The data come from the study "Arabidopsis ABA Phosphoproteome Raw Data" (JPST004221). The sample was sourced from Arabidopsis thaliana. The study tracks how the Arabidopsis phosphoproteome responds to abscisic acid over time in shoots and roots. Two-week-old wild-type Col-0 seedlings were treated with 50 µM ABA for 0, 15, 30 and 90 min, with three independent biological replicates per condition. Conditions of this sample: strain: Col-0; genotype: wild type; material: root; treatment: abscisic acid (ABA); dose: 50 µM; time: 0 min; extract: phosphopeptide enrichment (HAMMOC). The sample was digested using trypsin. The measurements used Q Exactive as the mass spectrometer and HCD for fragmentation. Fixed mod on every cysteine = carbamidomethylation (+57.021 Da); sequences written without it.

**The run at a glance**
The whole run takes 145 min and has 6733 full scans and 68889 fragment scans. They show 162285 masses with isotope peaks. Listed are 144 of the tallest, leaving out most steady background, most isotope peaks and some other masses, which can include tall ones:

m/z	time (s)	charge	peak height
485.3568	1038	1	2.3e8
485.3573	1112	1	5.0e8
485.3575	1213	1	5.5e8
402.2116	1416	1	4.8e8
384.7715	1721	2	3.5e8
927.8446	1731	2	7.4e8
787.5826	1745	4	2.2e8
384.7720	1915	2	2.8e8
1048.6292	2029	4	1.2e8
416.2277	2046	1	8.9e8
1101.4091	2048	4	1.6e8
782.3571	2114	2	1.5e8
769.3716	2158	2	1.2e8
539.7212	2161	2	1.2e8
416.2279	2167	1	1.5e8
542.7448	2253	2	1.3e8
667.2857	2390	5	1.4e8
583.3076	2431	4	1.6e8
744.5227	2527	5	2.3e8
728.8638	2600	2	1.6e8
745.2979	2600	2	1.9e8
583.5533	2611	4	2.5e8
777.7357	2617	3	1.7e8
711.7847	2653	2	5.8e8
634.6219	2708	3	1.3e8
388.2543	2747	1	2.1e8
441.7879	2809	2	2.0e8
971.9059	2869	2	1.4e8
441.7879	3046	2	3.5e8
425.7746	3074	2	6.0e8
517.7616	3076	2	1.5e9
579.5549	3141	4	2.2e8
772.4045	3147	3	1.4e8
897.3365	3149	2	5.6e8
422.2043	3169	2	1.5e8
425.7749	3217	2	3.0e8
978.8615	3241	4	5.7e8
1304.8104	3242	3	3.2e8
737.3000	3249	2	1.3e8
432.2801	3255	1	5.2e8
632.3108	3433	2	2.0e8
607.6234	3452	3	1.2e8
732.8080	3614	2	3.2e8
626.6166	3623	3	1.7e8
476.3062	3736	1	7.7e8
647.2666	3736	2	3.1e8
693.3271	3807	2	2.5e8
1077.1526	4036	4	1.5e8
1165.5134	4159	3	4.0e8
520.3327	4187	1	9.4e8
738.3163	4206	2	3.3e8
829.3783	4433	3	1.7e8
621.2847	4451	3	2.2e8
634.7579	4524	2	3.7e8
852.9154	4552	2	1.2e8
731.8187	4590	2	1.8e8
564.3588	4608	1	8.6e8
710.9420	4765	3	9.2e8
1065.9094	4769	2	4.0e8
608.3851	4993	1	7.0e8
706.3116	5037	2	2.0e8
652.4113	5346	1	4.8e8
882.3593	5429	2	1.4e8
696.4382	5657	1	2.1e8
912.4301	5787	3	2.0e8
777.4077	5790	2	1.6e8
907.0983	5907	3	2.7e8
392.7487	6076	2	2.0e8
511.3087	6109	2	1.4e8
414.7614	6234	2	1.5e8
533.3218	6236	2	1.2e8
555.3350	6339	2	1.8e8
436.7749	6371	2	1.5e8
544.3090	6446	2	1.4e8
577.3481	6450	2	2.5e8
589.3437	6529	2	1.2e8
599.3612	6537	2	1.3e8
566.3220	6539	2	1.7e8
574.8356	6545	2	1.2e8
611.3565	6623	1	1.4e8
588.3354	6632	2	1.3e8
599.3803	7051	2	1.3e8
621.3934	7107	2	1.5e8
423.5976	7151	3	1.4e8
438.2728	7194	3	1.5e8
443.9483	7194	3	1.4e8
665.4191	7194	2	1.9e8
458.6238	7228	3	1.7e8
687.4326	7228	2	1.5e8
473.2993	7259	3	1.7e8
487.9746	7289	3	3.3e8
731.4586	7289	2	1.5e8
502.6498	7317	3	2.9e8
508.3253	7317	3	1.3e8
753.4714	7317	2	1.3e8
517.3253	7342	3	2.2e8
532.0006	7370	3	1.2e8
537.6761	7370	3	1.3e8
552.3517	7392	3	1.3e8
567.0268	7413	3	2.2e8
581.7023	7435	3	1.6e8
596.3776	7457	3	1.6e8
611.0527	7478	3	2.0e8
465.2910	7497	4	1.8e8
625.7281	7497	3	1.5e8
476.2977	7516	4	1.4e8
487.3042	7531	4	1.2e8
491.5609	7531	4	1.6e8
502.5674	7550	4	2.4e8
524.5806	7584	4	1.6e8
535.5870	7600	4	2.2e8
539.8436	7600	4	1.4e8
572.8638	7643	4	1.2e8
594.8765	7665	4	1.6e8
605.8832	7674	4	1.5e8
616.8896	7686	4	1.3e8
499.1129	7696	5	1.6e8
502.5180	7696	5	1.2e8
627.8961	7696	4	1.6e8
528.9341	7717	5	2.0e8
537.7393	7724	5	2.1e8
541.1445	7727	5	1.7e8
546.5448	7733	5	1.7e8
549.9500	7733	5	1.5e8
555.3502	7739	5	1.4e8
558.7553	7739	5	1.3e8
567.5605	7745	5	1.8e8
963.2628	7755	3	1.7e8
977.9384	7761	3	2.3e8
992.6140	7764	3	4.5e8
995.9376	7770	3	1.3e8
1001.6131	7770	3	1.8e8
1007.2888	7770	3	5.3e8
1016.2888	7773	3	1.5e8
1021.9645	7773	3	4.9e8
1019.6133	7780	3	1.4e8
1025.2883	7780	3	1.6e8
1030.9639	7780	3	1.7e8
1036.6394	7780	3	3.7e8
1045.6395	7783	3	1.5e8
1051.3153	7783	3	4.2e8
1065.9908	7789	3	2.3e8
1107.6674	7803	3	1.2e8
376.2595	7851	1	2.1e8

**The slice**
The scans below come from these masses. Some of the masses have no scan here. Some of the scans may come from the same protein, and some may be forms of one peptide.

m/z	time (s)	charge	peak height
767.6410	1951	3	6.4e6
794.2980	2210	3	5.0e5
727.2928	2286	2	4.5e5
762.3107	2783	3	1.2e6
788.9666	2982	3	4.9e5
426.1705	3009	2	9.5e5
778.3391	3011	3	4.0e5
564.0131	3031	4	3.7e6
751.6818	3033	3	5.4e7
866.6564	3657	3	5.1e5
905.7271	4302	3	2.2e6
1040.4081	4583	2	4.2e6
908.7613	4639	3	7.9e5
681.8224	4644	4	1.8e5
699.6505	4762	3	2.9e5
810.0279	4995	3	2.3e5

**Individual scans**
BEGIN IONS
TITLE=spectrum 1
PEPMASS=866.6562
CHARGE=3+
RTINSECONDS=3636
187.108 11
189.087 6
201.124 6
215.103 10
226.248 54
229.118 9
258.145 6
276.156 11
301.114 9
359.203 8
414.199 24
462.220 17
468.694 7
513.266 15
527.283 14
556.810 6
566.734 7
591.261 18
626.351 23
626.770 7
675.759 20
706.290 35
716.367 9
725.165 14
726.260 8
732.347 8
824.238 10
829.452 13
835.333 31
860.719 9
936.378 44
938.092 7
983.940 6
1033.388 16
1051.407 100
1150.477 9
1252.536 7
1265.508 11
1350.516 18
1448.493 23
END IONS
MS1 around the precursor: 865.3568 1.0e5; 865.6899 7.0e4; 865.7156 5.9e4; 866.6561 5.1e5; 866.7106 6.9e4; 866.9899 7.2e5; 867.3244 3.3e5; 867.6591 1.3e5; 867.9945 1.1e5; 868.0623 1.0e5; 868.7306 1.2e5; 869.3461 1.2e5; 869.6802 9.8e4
Plausible peptides:
#1 IDGQIVT(ph)DS(ph)DEDVDTEDEGEEK (prob. 0.99)
Fragment annotation:
187.11 internal DV-CO
201.12 a2+
215.10 internal DV
229.12 b2+
258.15 a3+
276.16 y2+
301.11 internal DGQ
414.20 b4+
462.22 y4+
468.69 y8++
527.28 b5+
566.73 y10-H2O++
591.26 y5+
626.35 b6+
706.29 y6+
835.33 y7+
936.38 y8+
1033.39 y9-H2O+
1051.41 y9+
1150.48 y10+
1265.51 y11+
1350.52 b12-H3PO4+
1448.49 b12+

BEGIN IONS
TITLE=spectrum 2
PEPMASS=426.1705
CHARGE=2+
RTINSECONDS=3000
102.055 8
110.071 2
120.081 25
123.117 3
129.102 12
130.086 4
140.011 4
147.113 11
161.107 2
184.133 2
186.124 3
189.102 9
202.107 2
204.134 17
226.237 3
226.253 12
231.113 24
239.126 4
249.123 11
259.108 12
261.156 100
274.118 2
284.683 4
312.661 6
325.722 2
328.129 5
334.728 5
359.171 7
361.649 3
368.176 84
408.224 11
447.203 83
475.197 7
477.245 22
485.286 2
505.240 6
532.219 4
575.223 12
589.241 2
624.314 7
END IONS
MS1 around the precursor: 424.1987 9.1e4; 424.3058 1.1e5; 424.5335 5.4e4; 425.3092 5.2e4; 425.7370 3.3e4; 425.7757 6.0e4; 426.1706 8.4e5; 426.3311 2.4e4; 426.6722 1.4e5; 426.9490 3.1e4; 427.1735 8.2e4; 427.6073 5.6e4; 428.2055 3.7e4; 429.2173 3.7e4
Plausible peptides:
#1 EFS(ph)FGGK (prob. 0.99)
Fragment annotation:
102.06 a1+
120.08 immonium F
129.10 y1-H2O+
130.09 y1-NH3+
147.11 y1+
186.12 y2-H2O+
204.13 y2+
239.13 y5-H3PO4++
249.12 a2+
259.11 b2-H2O+
261.16 y3+
312.66 y6-H3PO4++
361.65 y6++
408.22 y4+
477.25 y5-H3PO4+
575.22 y5+
624.31 y6-H3PO4+

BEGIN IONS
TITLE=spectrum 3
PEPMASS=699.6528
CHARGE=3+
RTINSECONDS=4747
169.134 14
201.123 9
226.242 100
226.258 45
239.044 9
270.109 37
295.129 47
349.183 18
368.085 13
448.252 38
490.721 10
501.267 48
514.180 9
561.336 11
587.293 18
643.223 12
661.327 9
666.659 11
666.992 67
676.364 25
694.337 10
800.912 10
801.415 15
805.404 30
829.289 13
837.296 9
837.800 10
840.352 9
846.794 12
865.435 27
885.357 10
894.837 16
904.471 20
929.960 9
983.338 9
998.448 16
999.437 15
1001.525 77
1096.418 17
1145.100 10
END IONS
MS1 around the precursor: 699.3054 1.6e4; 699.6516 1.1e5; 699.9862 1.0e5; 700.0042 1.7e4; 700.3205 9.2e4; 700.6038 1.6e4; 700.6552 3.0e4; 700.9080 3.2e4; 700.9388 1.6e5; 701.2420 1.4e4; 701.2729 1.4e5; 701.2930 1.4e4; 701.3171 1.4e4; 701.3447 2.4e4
Plausible peptides:
#1 S(ph)AEEDENKLPVEDIVSSR (prob. 0.99)
Fragment annotation:
239.04 b2+
270.11 b3-H3PO4+
349.18 y3+
368.09 b3+
448.25 y4+
501.27 y9++
514.18 b5-H3PO4+
561.34 y5+
643.22 b6-H3PO4+
666.99 parent-H3PO4+++
676.36 y6+
800.91 y14++
801.42 y14++ isotope
805.40 y7+
865.44 y15++
885.36 b8-H3PO4+
904.47 y8+
929.96 y16++
983.34 b8+
998.45 b9-H3PO4+
1001.53 y9+
1096.42 b9+

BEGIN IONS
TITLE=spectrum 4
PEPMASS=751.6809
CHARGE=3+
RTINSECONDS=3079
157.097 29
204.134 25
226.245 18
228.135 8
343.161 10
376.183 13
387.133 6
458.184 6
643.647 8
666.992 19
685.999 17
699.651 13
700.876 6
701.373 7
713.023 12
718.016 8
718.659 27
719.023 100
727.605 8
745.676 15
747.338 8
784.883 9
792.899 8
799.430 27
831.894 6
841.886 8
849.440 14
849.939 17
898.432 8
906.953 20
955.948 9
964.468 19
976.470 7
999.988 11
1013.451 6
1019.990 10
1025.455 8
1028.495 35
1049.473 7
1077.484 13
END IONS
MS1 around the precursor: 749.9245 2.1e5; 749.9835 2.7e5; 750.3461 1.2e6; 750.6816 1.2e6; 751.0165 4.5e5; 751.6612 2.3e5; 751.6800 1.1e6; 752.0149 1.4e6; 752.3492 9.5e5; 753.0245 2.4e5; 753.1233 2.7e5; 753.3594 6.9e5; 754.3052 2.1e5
Plausible peptides:
#1 VGADDLS(ph)DSEKEKPNLVGDGK (prob. 0.95)
Fragment annotation:
157.10 b2+
204.13 y2+
228.14 b3+
343.16 b4+
376.18 y4+
458.18 b5+
699.65 y19+++
700.88 y13++
701.37 y13++ isotope
718.66 y20+++
719.02 parent-H3PO4+++
745.68 parent-H2O+++
792.90 y15-H3PO4++
799.43 y8+
841.89 y15++
849.44 y16-H3PO4++
849.94 y16-H3PO4++ isotope
898.43 y16++
906.95 y17-H3PO4++
955.95 y17++
964.47 y18-H3PO4++
976.47 b19-H3PO4++
999.99 y19-H3PO4++
1013.45 y18++
1025.46 b19++
1028.50 y20-H3PO4++
1077.48 y20++

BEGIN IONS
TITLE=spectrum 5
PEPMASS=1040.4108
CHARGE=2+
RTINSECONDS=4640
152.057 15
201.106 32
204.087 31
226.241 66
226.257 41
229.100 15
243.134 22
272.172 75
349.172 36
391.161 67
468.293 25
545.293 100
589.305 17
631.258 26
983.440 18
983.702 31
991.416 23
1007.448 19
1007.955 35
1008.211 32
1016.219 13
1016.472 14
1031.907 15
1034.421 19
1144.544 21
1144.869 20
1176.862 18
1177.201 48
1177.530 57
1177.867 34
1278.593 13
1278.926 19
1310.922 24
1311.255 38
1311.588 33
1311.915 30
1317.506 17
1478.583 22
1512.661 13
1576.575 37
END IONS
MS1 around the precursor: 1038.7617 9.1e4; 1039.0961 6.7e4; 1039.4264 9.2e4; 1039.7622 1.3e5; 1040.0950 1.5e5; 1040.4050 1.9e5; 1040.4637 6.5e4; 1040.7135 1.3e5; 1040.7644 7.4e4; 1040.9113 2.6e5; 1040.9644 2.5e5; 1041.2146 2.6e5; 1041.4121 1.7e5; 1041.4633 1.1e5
Plausible peptides:
#1 FDQIGDDDS(ph)GEFEPVSDK (prob. 0.90)
Fragment annotation:
349.17 y3+
391.16 b3+
545.29 y5+
991.42 parent-H3PO4++
1478.58 y14-H3PO4+
1576.58 y14+

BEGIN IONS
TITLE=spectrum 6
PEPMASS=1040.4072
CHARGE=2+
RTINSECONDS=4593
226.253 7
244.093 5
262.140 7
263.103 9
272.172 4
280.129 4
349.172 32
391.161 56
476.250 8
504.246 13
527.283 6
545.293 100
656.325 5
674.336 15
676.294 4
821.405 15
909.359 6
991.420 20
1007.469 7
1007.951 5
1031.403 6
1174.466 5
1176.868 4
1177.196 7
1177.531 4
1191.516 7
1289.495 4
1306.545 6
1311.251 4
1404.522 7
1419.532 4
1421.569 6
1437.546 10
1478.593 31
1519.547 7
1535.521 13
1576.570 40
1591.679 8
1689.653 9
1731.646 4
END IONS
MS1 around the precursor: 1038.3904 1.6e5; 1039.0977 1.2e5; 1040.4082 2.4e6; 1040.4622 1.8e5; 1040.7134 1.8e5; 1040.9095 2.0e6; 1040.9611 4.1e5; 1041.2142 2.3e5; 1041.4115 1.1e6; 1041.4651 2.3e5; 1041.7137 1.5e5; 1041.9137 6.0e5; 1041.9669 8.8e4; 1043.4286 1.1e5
Same precursor as scan 5. Recurring here: that scan's b3+, y3+, y5+ and y14+.
Plausible peptides:
#1 FDQIGDDDS(ph)GEFEPVSDK (prob. 0.99)
Fragment annotation:
244.09 internal DQ
262.14 y2+
263.10 b2+
349.17 y3+
391.16 b3+
476.25 a4+
504.25 b4+
527.28 y5-H2O+
545.29 y5+
656.33 y6-H2O+
674.34 y6+
676.29 b6+
821.41 y7+
909.36 y16++
991.42 parent-H3PO4++
1007.47 y9+
1031.40 parent-H2O++
1174.47 y10+
1191.52 y11-H3PO4+
1289.50 y11+
1306.55 y12-H3PO4+
1404.52 y12+
1421.57 y13-H3PO4+
1437.55 b13-H3PO4+
1478.59 y14-H3PO4+
1519.55 y13+
1535.52 b13+
1576.57 y14+
1591.68 y15-H3PO4+
1689.65 y15+
1731.65 b15+

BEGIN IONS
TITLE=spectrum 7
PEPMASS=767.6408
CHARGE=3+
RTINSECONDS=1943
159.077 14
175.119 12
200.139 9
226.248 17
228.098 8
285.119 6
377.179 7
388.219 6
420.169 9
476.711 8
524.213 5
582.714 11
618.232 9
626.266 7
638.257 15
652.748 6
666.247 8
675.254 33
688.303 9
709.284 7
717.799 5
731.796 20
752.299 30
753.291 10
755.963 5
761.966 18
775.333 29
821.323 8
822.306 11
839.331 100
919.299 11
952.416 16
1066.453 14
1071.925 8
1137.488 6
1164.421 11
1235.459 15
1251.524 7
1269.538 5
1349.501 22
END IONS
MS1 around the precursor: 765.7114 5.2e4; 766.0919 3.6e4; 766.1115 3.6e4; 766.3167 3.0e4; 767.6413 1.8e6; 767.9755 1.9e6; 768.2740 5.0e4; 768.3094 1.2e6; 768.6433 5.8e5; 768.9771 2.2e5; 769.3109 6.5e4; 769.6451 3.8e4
Plausible peptides:
#1 ASSGIEAHS(ph)DEANISNNM(ox)SDR (prob. 0.55)
#2 ASS(ph)GIEAHSDEANISNNM(ox)SDR (prob. 0.40)
The peaks do not settle the modification site.
Fragment annotation (first sequence):
159.08 b2+
175.12 y1+
228.10 b3-H2O+
285.12 b4-H2O+
377.18 y3+
420.17 y7++
476.71 y8++
524.21 y4+
582.71 b11++
618.23 b12++
626.27 b13-H3PO4++
638.26 y5+
666.25 b13-H2O++
675.25 b13++
688.30 y6-CH4SO+
731.80 b14++
752.30 y6+
761.97 parent-NH3+++
775.33 y7-CH4SO+
821.32 y7-H2O+
822.31 y7-NH3+
839.33 y7+
952.42 y8+
1066.45 y9+
1071.93 y19++
1137.49 y10+
1164.42 b11+
1235.46 b12+
1251.52 b13-H3PO4+
1349.50 b13+

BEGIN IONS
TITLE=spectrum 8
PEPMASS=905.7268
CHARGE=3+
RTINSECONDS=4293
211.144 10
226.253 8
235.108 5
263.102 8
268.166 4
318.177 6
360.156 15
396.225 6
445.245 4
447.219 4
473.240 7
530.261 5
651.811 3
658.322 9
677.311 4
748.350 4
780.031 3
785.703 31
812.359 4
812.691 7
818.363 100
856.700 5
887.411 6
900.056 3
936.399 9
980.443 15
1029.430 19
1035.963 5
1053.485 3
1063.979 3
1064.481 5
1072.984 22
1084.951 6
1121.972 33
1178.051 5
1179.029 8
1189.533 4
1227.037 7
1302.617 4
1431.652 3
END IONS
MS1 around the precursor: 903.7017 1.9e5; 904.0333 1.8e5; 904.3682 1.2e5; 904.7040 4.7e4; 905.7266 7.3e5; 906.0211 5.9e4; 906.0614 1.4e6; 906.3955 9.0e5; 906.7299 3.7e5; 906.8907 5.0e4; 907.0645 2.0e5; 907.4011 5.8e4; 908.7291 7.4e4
Plausible peptides:
#1 FDPIGQGEGGEVELES(ph)DKATEEGGGK (prob. 0.99)
Fragment annotation:
211.14 internal PI
235.11 a2+
263.10 b2+
268.17 internal PIG
318.18 y4+
360.16 b3+
396.23 internal PIGQ
445.25 a4+
447.22 y5+
473.24 b4+
530.26 b5+
651.81 y13-H3PO4++
658.32 b6+
677.31 y7+
748.35 y8+
818.36 y24+++
856.70 y25+++
887.41 y18-H3PO4++
900.06 parent-NH3+++
936.40 y18++
980.44 y20-H3PO4++
1029.43 y20++
1072.98 y22-H3PO4++
1084.95 y21-NH3++
1121.97 y22++
1178.05 y24-H3PO4++
1179.03 b23-H3PO4++
1189.53 y12-H3PO4+
1227.04 y24++
1302.62 y13-H3PO4+
1431.65 y14-H3PO4+

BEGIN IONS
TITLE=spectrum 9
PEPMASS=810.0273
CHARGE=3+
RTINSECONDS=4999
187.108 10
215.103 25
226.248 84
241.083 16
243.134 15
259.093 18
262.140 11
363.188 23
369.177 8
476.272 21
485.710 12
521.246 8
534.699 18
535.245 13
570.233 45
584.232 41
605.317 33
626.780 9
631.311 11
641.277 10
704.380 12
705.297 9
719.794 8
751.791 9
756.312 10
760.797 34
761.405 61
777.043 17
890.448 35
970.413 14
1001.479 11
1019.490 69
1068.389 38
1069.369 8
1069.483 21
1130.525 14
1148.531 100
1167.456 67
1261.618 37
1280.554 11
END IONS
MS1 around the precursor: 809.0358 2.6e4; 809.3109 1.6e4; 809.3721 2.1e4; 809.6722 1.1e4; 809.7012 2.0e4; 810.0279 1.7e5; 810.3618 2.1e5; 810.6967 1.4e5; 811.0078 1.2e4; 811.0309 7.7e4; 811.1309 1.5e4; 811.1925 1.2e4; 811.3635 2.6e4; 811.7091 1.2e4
Plausible peptides:
#1 VDVDDKS(ph)DNVIEEEGVELTDK (prob. 0.99)
Fragment annotation:
187.11 a2+
215.10 b2+
241.08 internal EE-H2O
243.13 internal IE
259.09 internal EE
262.14 y2+
363.19 y3+
476.27 y4+
485.71 b9-H3PO4++
534.70 b9++
535.25 b10-H3PO4++
584.23 b10++
605.32 y5+
631.31 y11++
704.38 y6+
705.30 b12++
761.41 y7+
890.45 y8+
970.41 b9-H3PO4+
1001.48 y9-H2O+
1019.49 y9+
1068.39 b9+
1069.48 b10-H3PO4+
1130.53 y10-H2O+
1148.53 y10+
1167.46 b10+
1261.62 y11+
1280.55 b11+

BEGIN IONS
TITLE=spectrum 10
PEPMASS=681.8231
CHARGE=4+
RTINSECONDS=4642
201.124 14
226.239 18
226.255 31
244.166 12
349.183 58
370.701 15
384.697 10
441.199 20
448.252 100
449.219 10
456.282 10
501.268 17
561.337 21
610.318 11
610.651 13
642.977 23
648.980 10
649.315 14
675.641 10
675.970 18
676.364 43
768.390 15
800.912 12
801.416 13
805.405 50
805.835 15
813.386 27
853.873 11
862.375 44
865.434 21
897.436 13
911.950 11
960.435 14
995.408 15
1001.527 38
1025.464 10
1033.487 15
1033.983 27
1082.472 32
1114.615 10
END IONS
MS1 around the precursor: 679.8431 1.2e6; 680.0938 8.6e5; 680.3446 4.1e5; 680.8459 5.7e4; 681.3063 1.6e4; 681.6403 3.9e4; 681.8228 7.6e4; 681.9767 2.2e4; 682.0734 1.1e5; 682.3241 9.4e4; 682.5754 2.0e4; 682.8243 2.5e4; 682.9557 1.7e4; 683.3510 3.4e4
Compared with scan 3, the neutral mass is about 627.33 Da heavier. The peaks in common include scan 3's y4+, y5+, y6+, y7+, y9+, y9++, y14++ and y15++. Moved by the same mass: scan 3's b3+ to 995.41 (b9+ here).
Plausible peptides:
#1 KVVEGDS(ph)AEEDENKLPVEDIVSSR (prob. 0.90)
Fragment annotation:
349.18 y3+
384.70 b8-H3PO4++
441.20 internal PVED
448.25 y4+
449.22 b9-H3PO4++
456.28 b4+
501.27 y9++
561.34 y5+
610.32 b6-H2O+
676.36 y6+
768.39 b8-H3PO4+
800.91 y14++
801.42 y14++ isotope
805.41 y7+
805.84 b14++
813.39 b15-H3PO4++
862.38 b15++
865.43 y15++
897.44 b9-H3PO4+
960.44 b17++
995.41 b9+
1001.53 y9+
1033.49 b19-H3PO4++
1033.98 b19-H3PO4++ isotope
1082.47 b19++
1114.62 y10+

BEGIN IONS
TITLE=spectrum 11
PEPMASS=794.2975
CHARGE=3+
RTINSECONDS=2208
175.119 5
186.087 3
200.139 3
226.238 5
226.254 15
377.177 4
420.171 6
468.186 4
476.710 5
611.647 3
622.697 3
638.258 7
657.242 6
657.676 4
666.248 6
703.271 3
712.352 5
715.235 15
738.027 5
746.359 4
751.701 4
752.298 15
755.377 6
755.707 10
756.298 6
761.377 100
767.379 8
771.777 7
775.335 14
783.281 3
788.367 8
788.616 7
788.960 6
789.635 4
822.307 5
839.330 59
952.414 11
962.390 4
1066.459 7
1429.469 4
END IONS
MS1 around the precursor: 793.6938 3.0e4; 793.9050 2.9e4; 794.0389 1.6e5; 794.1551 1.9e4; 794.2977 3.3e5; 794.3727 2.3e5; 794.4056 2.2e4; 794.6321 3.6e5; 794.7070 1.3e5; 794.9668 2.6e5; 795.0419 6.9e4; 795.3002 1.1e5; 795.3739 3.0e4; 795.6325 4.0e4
Plausible peptides:
#1 AS(ph)SGIEAHS(ph)DEANISNNM(ox)SDR (prob. 0.40)
#2 ASS(ph)GIEAHS(ph)DEANISNNM(ox)SDR (prob. 0.35)
#3 AS(ph)S(ph)GIEAHSDEANISNNM(ox)SDR (prob. 0.15)
The peaks do not settle the modification site.
Fragment annotation (first sequence):
175.12 y1+
186.09 internal AN
377.18 y3+
420.17 y7++
476.71 y8++
622.70 b11++
638.26 y5+
666.25 b13-H3PO4++
715.24 b13++
752.30 y6+
771.78 b14++
775.34 y7-CH4SO+
788.62 parent-NH3+++
822.31 y7-NH3+
839.33 y7+
952.41 y8+
1066.46 y9+
1429.47 b13+

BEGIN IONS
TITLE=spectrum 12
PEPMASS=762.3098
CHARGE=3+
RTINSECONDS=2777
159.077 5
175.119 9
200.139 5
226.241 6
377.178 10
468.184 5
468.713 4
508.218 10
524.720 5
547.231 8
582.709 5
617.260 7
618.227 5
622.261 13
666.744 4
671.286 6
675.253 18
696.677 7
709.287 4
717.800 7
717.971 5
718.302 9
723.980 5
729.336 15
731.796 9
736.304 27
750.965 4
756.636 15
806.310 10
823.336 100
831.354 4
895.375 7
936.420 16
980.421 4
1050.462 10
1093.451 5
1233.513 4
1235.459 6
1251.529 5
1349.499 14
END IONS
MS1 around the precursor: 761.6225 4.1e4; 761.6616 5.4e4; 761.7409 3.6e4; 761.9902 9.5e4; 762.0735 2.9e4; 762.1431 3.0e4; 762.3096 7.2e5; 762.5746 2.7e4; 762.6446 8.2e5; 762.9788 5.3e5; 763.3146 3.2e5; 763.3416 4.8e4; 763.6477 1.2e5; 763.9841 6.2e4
Plausible peptides:
#1 ASS(ph)GIEAHSDEANISNNMSDR (prob. 0.80)
#2 ASSGIEAHS(ph)DEANISNNMSDR (prob. 0.10)
#3 AS(ph)SGIEAHSDEANISNNMSDR (prob. 0.05)
The peaks do not settle the modification site.
Fragment annotation (first sequence):
159.08 b2+
175.12 y1+
377.18 y3+
468.71 y8++
508.22 y4+
582.71 b11++
617.26 y11-NH3++
618.23 b12++
622.26 y5+
666.74 b13-NH3++
675.25 b13++
717.80 y13-H2O++
718.30 y13-H2O++ isotope
731.80 b14++
736.30 y6+
756.64 parent-NH3+++
806.31 y7-NH3+
823.34 y7+
895.38 y16++
936.42 y8+
980.42 y18++
1050.46 y9+
1233.51 y11-NH3+
1235.46 b12+
1251.53 b13-H3PO4+
1349.50 b13+

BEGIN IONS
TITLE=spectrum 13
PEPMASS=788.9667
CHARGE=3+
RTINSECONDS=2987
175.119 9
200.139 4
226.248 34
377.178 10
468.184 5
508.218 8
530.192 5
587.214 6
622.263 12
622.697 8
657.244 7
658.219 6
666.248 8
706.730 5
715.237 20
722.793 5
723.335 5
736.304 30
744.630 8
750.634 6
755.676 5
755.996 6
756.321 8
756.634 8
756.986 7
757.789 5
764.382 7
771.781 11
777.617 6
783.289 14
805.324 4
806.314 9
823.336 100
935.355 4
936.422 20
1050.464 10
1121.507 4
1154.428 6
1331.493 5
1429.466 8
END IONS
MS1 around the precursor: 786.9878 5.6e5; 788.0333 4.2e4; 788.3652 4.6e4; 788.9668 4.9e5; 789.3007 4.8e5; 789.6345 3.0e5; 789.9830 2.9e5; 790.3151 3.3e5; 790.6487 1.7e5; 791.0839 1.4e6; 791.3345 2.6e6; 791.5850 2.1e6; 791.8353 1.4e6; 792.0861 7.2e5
Plausible peptides:
#1 AS(ph)SGIEAHS(ph)DEANISNNMSDR (prob. 0.50)
#2 ASS(ph)GIEAHS(ph)DEANISNNMSDR (prob. 0.45)
The peaks do not settle the modification site.
Fragment annotation (first sequence):
175.12 y1+
377.18 y3+
508.22 y4+
622.26 y5+
622.70 b11++
658.22 b12++
666.25 b13-H3PO4++
706.73 b13-NH3++
715.24 b13++
722.79 b14-H3PO4++
736.30 y6+
757.79 y13-H2O++
771.78 b14++
783.29 parent-NH3+++
805.32 y7-H2O+
806.31 y7-NH3+
823.34 y7+
935.36 y16++
936.42 y8+
1050.46 y9+
1121.51 y10+
1331.49 b13-H3PO4+
1429.47 b13+

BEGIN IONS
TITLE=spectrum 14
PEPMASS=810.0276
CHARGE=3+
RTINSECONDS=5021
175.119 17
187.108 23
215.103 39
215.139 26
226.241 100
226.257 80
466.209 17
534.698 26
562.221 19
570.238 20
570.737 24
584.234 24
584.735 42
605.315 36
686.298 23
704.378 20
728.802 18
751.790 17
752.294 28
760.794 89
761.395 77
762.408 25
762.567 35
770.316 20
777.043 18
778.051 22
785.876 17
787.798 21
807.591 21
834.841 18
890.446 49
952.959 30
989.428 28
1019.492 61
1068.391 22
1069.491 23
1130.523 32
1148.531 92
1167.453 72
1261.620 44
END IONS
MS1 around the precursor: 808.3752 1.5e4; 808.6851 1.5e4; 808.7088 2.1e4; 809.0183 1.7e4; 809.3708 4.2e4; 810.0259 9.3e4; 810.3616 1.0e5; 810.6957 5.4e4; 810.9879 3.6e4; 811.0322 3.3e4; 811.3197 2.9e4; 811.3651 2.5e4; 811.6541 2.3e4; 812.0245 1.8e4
The same precursor as scan 9 and at about the same time. Recurring here: that scan's b10++, y5+, y6+, y7+, y8+, y9+, y10+ and y11+.
Plausible peptides:
#1 VDVDDKS(ph)DNVIEEEGVELTDK (prob. 0.90)
Fragment annotation:
187.11 a2+
215.10 b2+
215.14 internal LT
534.70 b9++
584.23 b10++
605.32 y5+
704.38 y6+
761.40 y7+
890.45 y8+
1019.49 y9+
1068.39 b9+
1069.49 b10-H3PO4+
1130.52 y10-H2O+
1148.53 y10+
1167.45 b10+
1261.62 y11+

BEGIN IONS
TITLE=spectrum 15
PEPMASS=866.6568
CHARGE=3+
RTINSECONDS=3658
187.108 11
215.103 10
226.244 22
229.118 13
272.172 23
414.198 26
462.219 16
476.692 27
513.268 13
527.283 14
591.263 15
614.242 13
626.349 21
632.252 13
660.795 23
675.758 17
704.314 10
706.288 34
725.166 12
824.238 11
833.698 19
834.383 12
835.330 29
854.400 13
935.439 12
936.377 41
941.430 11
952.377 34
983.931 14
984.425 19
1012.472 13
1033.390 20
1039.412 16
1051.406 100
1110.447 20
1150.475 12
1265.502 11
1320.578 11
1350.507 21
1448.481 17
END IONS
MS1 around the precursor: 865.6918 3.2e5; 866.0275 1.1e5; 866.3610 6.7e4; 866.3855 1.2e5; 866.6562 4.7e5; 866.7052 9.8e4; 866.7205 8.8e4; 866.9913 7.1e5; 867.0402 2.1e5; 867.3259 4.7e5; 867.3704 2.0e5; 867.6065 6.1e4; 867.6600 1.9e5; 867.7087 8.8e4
The same precursor as scan 1 and at about the same time. Recurring here: that scan's y4+, y5+, y6+, y7+, y8+, y9+, y10+ and y11+.
Plausible peptides:
#1 IDGQIVT(ph)DS(ph)DEDVDTEDEGEEK (prob. 0.99)
Fragment annotation:
187.11 internal DV-CO
215.10 internal DV
229.12 b2+
414.20 b4+
462.22 y4+
527.28 b5+
591.26 y5+
626.35 b6+
706.29 y6+
835.33 y7+
936.38 y8+
1033.39 y9-H2O+
1051.41 y9+
1150.48 y10+
1265.50 y11+
1350.51 b12-H3PO4+
1448.48 b12+

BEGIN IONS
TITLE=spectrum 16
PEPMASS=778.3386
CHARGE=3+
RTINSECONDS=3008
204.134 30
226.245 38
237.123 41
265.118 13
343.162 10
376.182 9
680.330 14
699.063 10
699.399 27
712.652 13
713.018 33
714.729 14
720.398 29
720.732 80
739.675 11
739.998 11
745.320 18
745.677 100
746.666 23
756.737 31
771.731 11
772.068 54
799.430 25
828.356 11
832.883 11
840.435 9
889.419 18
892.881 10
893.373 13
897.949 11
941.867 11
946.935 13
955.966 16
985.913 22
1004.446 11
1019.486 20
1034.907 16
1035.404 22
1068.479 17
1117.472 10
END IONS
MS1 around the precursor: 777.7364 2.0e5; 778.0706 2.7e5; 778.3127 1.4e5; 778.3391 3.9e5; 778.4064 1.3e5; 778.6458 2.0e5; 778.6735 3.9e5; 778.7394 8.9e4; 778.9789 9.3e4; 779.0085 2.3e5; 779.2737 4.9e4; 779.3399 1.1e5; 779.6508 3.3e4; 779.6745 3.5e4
Relative to scan 4, the neutral mass is about 79.97 Da heavier. Shared peaks include scan 4's b4+, y2+, y4+ and y8+. Moved by the same mass, divided by the ion's charge: that scan's y20++ to 1117.47.
Plausible peptides:
#1 VGADDLS(ph)DS(ph)EKEKPNLVGDGK (prob. 0.90)
Fragment annotation:
204.13 y2+
343.16 b4+
376.18 y4+
745.68 parent-H3PO4+++
799.43 y8+
832.88 y15-H3PO4++
889.42 y16-H3PO4++
946.94 y17-H3PO4++
1004.45 y18-H3PO4++
1068.48 y20-H3PO4++
1117.47 y20++

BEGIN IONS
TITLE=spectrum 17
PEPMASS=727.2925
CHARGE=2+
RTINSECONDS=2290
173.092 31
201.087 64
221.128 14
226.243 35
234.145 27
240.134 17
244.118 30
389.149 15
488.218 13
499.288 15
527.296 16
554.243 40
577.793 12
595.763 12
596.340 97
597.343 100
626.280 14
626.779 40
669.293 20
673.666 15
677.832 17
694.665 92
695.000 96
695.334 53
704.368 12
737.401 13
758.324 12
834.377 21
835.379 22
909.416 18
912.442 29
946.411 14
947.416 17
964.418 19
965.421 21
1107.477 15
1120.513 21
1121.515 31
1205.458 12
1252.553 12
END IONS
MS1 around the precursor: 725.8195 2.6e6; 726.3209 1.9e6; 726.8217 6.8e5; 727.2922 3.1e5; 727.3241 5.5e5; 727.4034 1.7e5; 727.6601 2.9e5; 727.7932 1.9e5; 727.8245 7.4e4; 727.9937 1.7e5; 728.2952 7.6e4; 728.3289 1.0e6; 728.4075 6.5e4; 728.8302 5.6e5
Plausible peptides:
#1 FTS(ph)ESDSIADSSK (prob. 0.80)
#2 FTSESDSIADS(ph)SK (prob. 0.05)
The peaks do not settle the modification site.
Fragment annotation (first sequence):
221.13 a2+
234.15 y2+
554.24 y11-H3PO4++
909.42 y9+
1107.48 y11-H3PO4+
1205.46 y11+

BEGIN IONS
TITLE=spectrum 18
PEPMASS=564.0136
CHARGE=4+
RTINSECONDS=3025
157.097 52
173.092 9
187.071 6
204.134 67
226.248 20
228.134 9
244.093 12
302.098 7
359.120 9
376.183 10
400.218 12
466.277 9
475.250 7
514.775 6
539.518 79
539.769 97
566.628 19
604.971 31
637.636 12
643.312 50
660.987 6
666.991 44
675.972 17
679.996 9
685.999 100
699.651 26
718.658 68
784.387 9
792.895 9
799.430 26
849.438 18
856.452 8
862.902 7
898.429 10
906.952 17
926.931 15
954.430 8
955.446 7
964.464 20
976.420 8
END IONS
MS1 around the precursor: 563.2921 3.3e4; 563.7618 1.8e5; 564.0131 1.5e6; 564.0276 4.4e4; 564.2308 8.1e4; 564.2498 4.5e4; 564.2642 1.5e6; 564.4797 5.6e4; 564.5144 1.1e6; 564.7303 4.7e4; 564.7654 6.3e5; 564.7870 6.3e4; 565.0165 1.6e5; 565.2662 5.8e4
Same neutral mass as scan 4, in a different charge state. The peaks in common include that scan's b2+, b3+, y2+, y4+, y8+, y16++, y19+++ and y20+++.
Plausible peptides:
#1 VGADDLS(ph)DSEKEKPNLVGDGK (prob. 0.60)
#2 VGADDLSDS(ph)EKEKPNLVGDGK (prob. 0.40)
The peaks do not settle the modification site.
Fragment annotation (first sequence):
157.10 b2+
187.07 internal AD
204.13 y2+
228.13 b3+
244.09 internal GAD
302.10 internal ADD
359.12 internal GADD
376.18 y4+
400.22 y8++
475.25 y5+
539.52 parent-H3PO4++++
539.77 parent-H3PO4++++ isotope
675.97 y18+++
699.65 y19+++
718.66 y20+++
792.90 y15-H3PO4++
799.43 y8+
849.44 y16-H3PO4++
898.43 y16++
906.95 y17-H3PO4++
964.46 y18-H3PO4++

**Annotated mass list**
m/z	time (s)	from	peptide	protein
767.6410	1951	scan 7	ASSGIEAHS(ph)DEANISNNM(ox)SDR (site uncertain)	TOC159
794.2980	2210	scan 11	AS(ph)SGIEAHS(ph)DEANISNNM(ox)SDR (site uncertain)	TOC159
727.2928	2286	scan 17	FTS(ph)ESDSIADSSK (site uncertain)	TOC159
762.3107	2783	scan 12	ASS(ph)GIEAHSDEANISNNMSDR (site uncertain)	TOC159
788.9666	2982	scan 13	AS(ph)SGIEAHS(ph)DEANISNNMSDR (site uncertain)	TOC159
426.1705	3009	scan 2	EFS(ph)FGGK	TOC159
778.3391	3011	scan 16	VGADDLS(ph)DS(ph)EKEKPNLVGDGK	TOC159
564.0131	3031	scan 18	VGADDLS(ph)DSEKEKPNLVGDGK (site uncertain)	TOC159
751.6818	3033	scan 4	VGADDLS(ph)DSEKEKPNLVGDGK	TOC159
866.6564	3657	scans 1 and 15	IDGQIVT(ph)DS(ph)DEDVDTEDEGEEK	TOC159
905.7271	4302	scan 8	FDPIGQGEGGEVELES(ph)DKATEEGGGK	TOC159
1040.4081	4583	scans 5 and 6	FDQIGDDDS(ph)GEFEPVSDK	TOC159
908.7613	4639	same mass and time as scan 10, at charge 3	KVVEGDS(ph)AEEDENKLPVEDIVSSR	TOC159
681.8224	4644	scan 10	KVVEGDS(ph)AEEDENKLPVEDIVSSR	TOC159
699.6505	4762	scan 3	S(ph)AEEDENKLPVEDIVSSR	TOC159
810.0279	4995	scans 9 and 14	VDVDDKS(ph)DNVIEEEGVELTDK	TOC159

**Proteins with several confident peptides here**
- Scans 1, 2, 3, 4, 5, 6, 7, 8, 9, 10, 11, 12, 13, 14, 15, 16, 17 and 18: 10 peptides of Translocase of chloroplast 159, chloroplastic (TOC159, O81283). These scans cover residues 65-85, 204-224, 273-290, 299-311, 433-458, 583-613 and 657-699 of its 1503 residues.